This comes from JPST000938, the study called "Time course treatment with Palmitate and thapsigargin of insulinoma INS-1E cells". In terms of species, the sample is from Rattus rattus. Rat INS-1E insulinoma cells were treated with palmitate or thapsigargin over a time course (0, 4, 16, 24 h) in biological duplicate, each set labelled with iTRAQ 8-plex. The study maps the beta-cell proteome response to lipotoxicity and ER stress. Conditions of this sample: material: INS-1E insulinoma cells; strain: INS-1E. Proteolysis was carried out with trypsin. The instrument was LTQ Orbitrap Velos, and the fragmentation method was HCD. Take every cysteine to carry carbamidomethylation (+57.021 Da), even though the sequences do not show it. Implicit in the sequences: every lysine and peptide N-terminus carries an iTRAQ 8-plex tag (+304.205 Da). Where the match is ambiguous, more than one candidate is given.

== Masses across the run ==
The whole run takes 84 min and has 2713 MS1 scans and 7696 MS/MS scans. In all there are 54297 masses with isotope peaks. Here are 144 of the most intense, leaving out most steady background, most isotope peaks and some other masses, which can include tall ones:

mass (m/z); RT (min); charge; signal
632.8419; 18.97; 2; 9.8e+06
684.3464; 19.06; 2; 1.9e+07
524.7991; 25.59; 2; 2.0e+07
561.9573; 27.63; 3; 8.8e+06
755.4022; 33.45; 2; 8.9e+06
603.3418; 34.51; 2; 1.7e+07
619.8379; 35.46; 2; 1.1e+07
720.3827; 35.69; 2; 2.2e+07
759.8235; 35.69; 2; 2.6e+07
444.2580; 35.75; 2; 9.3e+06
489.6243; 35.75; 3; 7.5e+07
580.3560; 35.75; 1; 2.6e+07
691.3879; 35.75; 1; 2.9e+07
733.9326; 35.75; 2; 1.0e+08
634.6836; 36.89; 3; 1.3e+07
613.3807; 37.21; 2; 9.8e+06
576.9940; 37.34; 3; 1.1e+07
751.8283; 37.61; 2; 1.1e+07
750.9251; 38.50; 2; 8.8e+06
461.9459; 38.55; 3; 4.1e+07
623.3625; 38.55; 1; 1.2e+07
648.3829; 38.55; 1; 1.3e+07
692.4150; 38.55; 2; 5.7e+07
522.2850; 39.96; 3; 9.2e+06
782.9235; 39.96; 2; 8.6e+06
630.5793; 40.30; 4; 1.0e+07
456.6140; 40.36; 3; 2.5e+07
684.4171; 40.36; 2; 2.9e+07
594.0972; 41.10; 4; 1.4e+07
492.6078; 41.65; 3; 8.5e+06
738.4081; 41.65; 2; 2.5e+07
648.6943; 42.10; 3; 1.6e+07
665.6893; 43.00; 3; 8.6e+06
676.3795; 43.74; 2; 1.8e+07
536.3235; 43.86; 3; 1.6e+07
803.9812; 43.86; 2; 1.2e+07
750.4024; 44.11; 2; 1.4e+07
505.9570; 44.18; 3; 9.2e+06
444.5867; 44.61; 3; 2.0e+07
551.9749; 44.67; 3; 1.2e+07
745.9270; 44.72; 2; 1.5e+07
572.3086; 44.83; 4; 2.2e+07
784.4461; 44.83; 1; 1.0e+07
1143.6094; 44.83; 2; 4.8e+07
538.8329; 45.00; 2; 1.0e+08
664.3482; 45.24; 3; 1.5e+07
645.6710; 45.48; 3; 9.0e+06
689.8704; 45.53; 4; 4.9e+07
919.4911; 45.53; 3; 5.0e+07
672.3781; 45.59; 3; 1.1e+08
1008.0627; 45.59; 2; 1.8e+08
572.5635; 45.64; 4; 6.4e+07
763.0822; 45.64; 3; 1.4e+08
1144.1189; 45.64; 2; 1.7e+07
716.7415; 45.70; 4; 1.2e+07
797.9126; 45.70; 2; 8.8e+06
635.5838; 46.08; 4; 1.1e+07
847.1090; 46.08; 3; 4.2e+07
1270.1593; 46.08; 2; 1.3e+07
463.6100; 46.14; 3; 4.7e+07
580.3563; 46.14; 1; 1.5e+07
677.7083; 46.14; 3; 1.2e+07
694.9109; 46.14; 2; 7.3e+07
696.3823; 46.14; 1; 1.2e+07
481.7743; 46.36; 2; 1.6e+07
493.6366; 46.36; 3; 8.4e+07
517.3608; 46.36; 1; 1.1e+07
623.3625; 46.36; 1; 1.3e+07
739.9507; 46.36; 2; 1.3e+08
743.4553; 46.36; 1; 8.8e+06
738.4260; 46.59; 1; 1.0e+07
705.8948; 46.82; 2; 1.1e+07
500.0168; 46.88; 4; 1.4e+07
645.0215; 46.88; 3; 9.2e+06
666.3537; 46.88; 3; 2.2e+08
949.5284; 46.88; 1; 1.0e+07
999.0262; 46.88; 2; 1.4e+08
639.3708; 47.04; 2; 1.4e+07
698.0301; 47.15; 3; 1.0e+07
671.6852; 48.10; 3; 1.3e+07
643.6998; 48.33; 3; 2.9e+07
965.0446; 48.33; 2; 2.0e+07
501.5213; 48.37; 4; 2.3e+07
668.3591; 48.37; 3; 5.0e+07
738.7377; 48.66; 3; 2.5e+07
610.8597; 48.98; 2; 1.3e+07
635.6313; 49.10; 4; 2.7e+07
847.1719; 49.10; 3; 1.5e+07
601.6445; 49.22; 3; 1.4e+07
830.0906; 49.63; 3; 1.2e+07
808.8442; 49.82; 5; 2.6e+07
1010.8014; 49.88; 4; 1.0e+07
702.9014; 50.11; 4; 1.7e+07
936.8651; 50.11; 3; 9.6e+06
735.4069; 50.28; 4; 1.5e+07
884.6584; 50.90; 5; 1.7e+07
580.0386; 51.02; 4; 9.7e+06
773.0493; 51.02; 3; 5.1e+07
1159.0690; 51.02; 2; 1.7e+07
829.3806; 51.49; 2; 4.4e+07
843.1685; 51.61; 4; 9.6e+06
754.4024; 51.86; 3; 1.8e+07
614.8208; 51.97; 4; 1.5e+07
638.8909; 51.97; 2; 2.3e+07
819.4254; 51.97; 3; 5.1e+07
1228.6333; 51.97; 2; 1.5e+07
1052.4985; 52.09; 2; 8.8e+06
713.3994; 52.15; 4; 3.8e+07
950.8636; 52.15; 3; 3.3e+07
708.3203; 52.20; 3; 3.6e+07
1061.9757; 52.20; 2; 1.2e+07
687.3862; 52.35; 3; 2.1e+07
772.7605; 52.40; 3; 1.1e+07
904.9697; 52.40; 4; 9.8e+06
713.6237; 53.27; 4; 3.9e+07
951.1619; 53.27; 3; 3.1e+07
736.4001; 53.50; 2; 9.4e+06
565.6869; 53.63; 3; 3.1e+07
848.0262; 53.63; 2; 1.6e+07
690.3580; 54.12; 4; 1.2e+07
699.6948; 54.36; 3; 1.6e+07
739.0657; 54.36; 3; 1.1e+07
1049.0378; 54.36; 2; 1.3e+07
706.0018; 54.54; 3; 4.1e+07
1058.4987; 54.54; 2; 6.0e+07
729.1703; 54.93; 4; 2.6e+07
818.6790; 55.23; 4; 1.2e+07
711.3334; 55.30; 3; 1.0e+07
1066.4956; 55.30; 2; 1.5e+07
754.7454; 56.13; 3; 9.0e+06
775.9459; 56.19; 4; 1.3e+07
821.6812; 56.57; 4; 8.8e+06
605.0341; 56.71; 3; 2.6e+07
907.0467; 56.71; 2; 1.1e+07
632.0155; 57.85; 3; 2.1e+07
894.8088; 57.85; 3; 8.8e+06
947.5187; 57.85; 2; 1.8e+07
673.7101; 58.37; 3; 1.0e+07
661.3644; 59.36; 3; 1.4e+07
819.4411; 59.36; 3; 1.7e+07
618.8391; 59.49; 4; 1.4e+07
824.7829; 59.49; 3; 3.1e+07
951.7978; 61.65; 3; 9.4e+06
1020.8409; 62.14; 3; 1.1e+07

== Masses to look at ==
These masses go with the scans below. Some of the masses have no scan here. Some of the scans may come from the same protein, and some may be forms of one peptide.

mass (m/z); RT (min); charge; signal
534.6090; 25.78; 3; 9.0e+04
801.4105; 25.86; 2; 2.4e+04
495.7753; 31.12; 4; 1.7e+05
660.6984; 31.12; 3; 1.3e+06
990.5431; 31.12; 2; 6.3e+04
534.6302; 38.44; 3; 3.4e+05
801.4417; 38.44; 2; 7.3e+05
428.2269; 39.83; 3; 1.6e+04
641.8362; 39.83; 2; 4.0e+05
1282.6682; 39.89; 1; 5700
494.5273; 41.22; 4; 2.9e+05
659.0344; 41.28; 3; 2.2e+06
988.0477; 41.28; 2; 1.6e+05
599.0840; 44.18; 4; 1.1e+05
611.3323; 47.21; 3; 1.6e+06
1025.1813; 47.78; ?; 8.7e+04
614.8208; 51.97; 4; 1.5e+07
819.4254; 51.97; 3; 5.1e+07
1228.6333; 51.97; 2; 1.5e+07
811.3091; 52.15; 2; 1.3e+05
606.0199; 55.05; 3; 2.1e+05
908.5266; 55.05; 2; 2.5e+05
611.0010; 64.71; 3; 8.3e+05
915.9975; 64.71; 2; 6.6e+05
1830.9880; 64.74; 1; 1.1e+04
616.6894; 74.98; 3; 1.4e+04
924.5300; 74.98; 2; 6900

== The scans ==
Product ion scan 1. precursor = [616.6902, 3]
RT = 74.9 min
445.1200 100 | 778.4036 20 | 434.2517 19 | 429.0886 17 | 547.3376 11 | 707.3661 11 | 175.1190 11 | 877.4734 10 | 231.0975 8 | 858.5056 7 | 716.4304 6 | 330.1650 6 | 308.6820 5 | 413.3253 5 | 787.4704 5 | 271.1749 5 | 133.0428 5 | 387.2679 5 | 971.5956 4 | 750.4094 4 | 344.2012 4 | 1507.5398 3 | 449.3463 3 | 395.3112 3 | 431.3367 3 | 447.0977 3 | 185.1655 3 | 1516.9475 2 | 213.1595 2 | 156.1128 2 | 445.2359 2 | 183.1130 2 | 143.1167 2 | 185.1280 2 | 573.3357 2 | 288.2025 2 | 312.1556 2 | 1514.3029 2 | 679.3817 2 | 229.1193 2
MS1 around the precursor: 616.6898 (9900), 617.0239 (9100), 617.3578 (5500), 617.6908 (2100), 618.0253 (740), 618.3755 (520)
Annotated peaks:
175.1190 → y1
288.2025 → y2
387.2679 → y3
716.4304 → y6
787.4704 → y7
858.5056 → y8
971.5956 → y9
434.2517 → b1
547.3376 → b2
707.3661 → b3
778.4036 → b4
877.4734 → b5
271.1749 → y2-NH3
679.3817 → a3
750.4094 → a4
312.1556 → int VTE-H2O
330.1650 → int VTE
133.0428 → immonium C(cam)
Candidate: EICAVLAAVTEVIR [very high, 99%]

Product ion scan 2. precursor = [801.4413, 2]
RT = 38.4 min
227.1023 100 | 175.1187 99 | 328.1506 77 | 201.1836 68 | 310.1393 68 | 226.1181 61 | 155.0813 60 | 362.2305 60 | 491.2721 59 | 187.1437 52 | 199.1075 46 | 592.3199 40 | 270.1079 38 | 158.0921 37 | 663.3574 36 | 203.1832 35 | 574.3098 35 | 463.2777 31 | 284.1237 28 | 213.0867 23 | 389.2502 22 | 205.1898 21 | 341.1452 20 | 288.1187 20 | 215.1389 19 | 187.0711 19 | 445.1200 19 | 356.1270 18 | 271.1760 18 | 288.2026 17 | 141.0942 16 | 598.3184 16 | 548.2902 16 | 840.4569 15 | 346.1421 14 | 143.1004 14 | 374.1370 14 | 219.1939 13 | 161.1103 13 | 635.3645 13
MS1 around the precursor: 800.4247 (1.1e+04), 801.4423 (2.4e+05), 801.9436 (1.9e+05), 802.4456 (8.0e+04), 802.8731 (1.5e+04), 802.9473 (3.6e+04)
Annotated peaks:
175.1187 → y1
288.2026 → y2
389.2502 → y3
840.4569 → y8
362.2305 → b1
491.2721 → b2
592.3199 → b3
663.3574 → b4
158.0921 → y1-NH3
271.1760 → y2-NH3
598.3184 → y5-NH3
574.3098 → b3-H2O
463.2777 → a2
635.3645 → a4
226.1181 → int PGA
310.1393 → int PET-H2O
328.1506 → int PET
Candidate: GETAVPGAPETLR [very high, 99%]

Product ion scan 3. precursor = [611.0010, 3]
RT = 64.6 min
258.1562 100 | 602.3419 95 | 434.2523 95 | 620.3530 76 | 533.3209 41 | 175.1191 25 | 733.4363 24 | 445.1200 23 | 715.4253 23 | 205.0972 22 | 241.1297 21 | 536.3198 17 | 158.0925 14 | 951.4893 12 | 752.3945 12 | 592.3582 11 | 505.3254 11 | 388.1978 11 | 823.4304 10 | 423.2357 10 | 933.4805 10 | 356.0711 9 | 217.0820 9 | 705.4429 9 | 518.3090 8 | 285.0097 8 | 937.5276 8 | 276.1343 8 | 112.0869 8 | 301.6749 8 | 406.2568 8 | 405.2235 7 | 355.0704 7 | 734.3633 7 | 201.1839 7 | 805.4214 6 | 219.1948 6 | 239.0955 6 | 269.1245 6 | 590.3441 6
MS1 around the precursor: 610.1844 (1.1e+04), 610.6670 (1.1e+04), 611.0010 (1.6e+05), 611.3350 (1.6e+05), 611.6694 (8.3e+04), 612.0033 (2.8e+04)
Annotated peaks:
175.1191 → y1
423.2357 → y3
536.3198 → y4
752.3945 → y6
823.4304 → y7
951.4893 → y9
434.2523 → b1
533.3209 → b2
620.3530 → b3
733.4363 → b4
937.5276 → b6
158.0925 → y1-NH3
258.1562 → y2-H2O
405.2235 → y3-H2O
518.3090 → y4-H2O
805.4214 → y7-H2O
933.4805 → y9-H2O
602.3419 → b3-H2O
715.4253 → b4-H2O
406.2568 → a1
505.3254 → a2
592.3582 → a3
705.4429 → a4
205.0972 → int FG
217.0820 → int SE
276.1343 → int FGA
112.0869 → immonium R-NH3
Candidate: EVSIFGAASELFTR [very high, 99%]

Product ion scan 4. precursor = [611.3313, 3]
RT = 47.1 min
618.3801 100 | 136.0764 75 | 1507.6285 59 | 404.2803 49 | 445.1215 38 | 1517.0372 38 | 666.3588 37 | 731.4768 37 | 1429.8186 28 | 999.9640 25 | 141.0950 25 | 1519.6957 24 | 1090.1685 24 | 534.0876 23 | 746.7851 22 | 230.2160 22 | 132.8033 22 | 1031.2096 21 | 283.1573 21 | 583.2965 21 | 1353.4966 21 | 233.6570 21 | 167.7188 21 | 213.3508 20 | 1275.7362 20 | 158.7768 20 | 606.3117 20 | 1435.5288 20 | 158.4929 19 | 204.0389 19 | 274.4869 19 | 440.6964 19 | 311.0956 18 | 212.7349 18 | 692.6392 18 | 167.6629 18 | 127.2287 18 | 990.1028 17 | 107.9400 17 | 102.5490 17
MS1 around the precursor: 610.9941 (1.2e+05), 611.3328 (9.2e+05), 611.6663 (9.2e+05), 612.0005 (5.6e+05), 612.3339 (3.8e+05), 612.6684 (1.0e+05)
Annotated peaks: none made
Candidate: not identified

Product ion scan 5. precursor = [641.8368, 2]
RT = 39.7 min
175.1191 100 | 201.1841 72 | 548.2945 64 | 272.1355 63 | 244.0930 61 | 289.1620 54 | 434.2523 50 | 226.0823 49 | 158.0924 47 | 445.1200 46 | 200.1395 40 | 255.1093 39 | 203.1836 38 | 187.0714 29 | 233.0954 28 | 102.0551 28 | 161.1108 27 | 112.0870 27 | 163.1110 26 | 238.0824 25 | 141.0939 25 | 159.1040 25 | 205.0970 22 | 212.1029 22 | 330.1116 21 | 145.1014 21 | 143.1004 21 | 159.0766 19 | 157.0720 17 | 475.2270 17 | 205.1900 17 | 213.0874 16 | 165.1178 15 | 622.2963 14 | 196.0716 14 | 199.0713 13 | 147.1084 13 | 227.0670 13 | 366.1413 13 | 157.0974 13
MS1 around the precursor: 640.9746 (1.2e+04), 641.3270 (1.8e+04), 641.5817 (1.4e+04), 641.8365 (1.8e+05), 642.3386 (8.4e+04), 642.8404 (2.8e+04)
Annotated peaks:
175.1191 → y1
289.1620 → y2
475.2270 → y4
622.2963 → y5
434.2523 → b1
548.2945 → b2
158.0924 → y1-NH3
272.1355 → y2-NH3
102.0551 → immonium E
112.0870 → immonium R-NH3
Candidate: ENIFGENR [very high, 99%]

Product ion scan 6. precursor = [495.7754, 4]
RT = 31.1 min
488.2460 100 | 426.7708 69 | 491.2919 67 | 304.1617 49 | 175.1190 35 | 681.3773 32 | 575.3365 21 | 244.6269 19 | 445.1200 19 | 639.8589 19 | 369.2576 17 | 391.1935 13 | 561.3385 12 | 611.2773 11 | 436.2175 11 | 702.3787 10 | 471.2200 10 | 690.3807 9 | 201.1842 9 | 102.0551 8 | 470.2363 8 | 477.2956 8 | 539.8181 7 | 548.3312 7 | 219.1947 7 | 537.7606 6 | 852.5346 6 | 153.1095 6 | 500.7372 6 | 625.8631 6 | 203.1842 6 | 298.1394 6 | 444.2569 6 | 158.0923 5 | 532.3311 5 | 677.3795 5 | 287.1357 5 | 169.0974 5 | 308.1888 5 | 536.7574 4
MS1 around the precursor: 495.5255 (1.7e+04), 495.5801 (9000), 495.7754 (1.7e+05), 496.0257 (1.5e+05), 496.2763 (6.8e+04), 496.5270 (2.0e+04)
Annotated peaks:
175.1190 → y1
304.1617 → y2
391.1935 → y3
488.2460 → y4
244.6269 → y4^2
702.3787 → y6
369.2576 → b1^2
852.5346 → b2
426.7708 → b2^2
491.2919 → b3^2
539.8181 → b4^2
575.3365 → b5^2
639.8589 → b6^2
690.3807 → b7^2
158.0923 → y1-NH3
287.1357 → y2-NH3
470.2363 → y4-H2O
471.2200 → y4-NH3
681.3773 → b7-H2O^2
169.0974 → int PA
298.1394 → int EPA
102.0551 → immonium E
Candidate: KDEPAETLPSER [very high, 99%]

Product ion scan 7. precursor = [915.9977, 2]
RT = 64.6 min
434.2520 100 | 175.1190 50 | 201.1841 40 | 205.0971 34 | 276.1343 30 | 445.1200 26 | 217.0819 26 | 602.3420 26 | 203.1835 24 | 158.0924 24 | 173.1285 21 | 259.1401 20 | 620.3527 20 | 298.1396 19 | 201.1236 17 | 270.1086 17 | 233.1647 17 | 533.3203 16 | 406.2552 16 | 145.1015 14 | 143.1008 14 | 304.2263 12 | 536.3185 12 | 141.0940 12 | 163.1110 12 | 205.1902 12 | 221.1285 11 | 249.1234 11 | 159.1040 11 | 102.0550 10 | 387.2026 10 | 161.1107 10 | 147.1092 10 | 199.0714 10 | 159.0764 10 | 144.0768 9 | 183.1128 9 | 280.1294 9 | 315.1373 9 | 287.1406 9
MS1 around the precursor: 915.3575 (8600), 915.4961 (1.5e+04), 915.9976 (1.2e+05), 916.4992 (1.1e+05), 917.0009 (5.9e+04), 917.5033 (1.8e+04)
The same neutral mass as scan 3, at another charge and at about the same time. Recurring here: that scan's b1, b2, b3, y1 and y4.
Annotated peaks:
175.1190 → y1
536.3185 → y4
434.2520 → b1
533.3203 → b2
620.3527 → b3
158.0924 → y1-NH3
259.1401 → y2-NH3
602.3420 → b3-H2O
406.2552 → a1
276.1343 → int FGA
102.0550 → immonium E
Candidate: EVSIFGAASELFTR [high, 90%]

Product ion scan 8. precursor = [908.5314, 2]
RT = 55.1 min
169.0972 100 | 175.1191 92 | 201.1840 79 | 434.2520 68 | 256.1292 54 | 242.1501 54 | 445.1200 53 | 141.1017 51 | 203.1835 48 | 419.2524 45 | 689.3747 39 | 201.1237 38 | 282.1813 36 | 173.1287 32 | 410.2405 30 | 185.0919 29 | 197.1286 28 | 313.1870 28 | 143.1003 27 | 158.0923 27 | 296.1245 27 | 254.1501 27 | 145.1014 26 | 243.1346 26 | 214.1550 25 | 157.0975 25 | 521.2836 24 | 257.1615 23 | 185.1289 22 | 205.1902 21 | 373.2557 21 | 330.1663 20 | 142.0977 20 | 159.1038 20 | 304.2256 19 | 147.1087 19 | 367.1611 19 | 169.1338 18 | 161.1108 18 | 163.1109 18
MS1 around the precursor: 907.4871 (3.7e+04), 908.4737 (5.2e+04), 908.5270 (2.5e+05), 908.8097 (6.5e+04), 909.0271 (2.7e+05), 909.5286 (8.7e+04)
Annotated peaks:
175.1191 → y1
373.2557 → y3
434.2520 → b1
521.2836 → b2
689.3747 → b4
158.0923 → y1-NH3
257.1615 → y2-NH3
256.1292 → int SPA
282.1813 → int PAI
313.1870 → int AIQ
330.1663 → int SLE
410.2405 → int PAIQ
Candidate: ESPAIQLASLEVVR [high, 90%]

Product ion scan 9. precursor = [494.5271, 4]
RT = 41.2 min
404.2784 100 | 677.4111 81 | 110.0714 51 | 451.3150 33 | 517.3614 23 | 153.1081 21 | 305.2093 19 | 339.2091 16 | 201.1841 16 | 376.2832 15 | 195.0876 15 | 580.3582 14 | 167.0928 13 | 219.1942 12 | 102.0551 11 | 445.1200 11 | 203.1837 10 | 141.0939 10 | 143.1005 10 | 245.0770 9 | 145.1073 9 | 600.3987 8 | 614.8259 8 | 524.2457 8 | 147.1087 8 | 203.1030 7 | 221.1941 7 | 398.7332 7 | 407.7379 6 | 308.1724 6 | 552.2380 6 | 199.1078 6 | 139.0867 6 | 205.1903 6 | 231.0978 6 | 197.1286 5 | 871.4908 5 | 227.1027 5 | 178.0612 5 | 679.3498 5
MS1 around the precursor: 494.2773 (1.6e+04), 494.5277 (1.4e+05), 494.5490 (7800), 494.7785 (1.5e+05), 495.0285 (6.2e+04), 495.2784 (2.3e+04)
Annotated peaks:
451.3150 → y1
580.3582 → y2
677.4111 → y3
339.2091 → y3^2
407.7379 → y4^2
871.4908 → y5
614.8259 → y8^2
679.3498 → y9^2
404.2784 → b1
517.3614 → b2
398.7332 → y4-H2O^2
600.3987 → b3-H2O
376.2832 → a1
167.0928 → int GH-CO
195.0876 → int GH
199.1078 → int PE-CO
203.1030 → int TE-CO
227.1027 → int PE
231.0978 → int TE
245.0770 → int ED
308.1724 → int LGH
102.0551 → immonium E
110.0714 → immonium H
305.2093 → tag ion
Candidate: VLTEDELGHPEK [very high, 99%]

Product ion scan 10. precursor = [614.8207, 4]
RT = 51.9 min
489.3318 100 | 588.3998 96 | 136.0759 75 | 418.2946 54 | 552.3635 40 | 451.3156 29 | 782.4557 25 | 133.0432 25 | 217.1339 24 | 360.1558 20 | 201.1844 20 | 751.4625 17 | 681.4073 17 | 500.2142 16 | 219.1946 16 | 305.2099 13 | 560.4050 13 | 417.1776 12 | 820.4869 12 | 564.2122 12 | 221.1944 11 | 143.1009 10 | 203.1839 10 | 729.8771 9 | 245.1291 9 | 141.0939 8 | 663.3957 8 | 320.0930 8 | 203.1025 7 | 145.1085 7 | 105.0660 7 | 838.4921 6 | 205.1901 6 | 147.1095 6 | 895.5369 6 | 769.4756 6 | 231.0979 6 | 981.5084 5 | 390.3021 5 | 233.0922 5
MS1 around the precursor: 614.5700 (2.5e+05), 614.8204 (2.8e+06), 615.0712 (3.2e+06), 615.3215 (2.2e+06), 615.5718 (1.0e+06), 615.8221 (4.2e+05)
Annotated peaks:
451.3156 → y1
552.3635 → y2
681.4073 → y3
782.4557 → y4
895.5369 → y5
729.8771 → y10^2
418.2946 → b1
489.3318 → b2
588.3998 → b3
751.4625 → b4
838.4921 → b5
663.3957 → y3-H2O
820.4869 → b5-H2O
390.3021 → a1
560.4050 → a3
203.1025 → int TE-CO
217.1339 → int PF-CO
231.0979 → int TE
245.1291 → int PF
320.0930 → int DGM(ox)
360.1558 → int PFD
417.1776 → int PFDG
564.2122 → int PFDGM(ox)
133.0432 → immonium C(cam)
136.0759 → immonium Y
305.2099 → tag ion
Candidate: IAVYSCPFDGM(ox)ITETK [very high, 99%]

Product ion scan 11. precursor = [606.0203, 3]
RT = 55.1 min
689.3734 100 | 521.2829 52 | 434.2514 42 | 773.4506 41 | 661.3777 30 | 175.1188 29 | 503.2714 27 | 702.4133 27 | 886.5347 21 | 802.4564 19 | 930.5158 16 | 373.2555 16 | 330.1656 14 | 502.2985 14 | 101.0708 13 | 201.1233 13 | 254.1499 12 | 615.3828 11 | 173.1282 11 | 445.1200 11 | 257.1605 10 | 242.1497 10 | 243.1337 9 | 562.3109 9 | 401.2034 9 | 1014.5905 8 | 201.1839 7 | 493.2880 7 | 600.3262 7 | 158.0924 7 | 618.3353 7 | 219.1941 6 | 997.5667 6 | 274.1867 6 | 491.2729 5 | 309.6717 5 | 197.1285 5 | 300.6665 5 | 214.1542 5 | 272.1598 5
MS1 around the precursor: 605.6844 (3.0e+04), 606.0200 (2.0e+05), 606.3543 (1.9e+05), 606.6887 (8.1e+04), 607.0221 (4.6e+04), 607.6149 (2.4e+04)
Same neutral mass as scan 8, in a different charge state and at about the same time. The peaks in common include that scan's b1, b2, b4, y1 and y3.
Annotated peaks:
175.1188 → y1
274.1867 → y2
373.2555 → y3
502.2985 → y4
615.3828 → y5
702.4133 → y6
773.4506 → y7
886.5347 → y8
1014.5905 → y9
434.2514 → b1
521.2829 → b2
618.3353 → b3
689.3734 → b4
802.4564 → b5
930.5158 → b6
158.0924 → y1-NH3
257.1605 → y2-NH3
997.5667 → y9-NH3
503.2714 → b2-H2O
493.2880 → a2
661.3777 → a4
173.1282 → int SL-CO
201.1233 → int SL
214.1542 → int IQ-CO
242.1497 → int IQ
243.1337 → int LE
254.1499 → int LAS-H2O
272.1598 → int LAS
330.1656 → int SLE
401.2034 → int ASLE
101.0708 → immonium Q
Candidate: ESPAIQLASLEVVR [very high, 99%]

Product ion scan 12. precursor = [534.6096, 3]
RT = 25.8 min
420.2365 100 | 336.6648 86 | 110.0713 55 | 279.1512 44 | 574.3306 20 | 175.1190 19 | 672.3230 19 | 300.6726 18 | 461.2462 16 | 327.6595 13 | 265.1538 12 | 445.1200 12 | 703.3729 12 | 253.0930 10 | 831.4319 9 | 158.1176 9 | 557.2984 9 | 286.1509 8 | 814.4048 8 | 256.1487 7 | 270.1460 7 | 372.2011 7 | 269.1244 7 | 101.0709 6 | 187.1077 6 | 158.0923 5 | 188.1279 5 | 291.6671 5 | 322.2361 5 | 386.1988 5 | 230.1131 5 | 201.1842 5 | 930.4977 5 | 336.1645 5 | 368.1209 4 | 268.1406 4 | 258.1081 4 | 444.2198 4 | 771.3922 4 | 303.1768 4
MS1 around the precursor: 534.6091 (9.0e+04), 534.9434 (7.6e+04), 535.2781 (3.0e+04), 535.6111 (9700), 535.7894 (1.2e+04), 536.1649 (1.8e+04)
Annotated peaks:
175.1190 → y1
303.1768 → y2
461.2462 → y4
574.3306 → y5
703.3729 → y6
831.4319 → y7
930.4977 → y8
420.2365 → b1
557.2984 → b2
279.1512 → b2^2
672.3230 → b3
336.6648 → b3^2
771.3922 → b4
386.1988 → b4^2
158.0923 → y1-NH3
286.1509 → y2-NH3
444.2198 → y4-NH3
814.4048 → y7-NH3
270.1460 → b2-H2O^2
327.6595 → b3-H2O^2
230.1131 → int TQ
253.0930 → int HD
258.1081 → int QE
101.0709 → immonium Q
110.0713 → immonium H
Candidate: DHDVQELGTQR [very high, 99%]

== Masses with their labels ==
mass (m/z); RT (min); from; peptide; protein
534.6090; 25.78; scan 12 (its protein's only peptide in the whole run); DHDVQELGTQR; Pop4 (rests on one peptide)
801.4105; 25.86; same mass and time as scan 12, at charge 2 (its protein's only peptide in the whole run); DHDVQELGTQR; Pop4 (rests on one peptide)
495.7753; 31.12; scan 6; KDEPAETLPSER; Rad18
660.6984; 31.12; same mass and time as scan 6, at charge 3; KDEPAETLPSER; Rad18
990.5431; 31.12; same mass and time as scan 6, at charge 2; KDEPAETLPSER; Rad18
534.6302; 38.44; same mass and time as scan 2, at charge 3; GETAVPGAPETLR; Pgp
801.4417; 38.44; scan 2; GETAVPGAPETLR; Pgp
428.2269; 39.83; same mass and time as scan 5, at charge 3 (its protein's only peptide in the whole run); ENIFGENR; Prkcd (rests on one peptide)
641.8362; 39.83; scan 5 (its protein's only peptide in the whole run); ENIFGENR; Prkcd (rests on one peptide)
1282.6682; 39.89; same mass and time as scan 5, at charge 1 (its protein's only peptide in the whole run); ENIFGENR; Prkcd (rests on one peptide)
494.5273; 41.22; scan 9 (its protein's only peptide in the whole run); VLTEDELGHPEK; Fdps (rests on one peptide)
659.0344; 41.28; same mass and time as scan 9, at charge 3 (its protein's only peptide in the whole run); VLTEDELGHPEK; Fdps (rests on one peptide)
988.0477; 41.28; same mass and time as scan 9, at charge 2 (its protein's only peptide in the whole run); VLTEDELGHPEK; Fdps (rests on one peptide)
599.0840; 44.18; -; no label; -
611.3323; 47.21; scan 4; no label; -
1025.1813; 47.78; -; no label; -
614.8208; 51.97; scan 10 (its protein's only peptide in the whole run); IAVYSCPFDGM(ox)ITETK; Cct8 (rests on one peptide)
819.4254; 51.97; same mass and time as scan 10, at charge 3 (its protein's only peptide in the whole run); IAVYSCPFDGM(ox)ITETK; Cct8 (rests on one peptide)
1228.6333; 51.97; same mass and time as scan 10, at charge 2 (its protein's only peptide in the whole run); IAVYSCPFDGM(ox)ITETK; Cct8 (rests on one peptide)
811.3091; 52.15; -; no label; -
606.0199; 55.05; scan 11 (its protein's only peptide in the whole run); ESPAIQLASLEVVR; Heatr5a (rests on one peptide)
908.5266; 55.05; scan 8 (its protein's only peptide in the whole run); ESPAIQLASLEVVR; Heatr5a (rests on one peptide)
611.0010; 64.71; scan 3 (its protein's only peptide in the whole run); EVSIFGAASELFTR; Hmgcl (rests on one peptide)
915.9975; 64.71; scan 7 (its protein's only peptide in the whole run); EVSIFGAASELFTR; Hmgcl (rests on one peptide)
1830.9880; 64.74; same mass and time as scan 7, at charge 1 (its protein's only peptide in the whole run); EVSIFGAASELFTR; Hmgcl (rests on one peptide)
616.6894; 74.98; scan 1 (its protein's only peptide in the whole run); EICAVLAAVTEVIR; Rrp12 (rests on one peptide)
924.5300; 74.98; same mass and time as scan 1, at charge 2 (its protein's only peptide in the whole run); EICAVLAAVTEVIR; Rrp12 (rests on one peptide)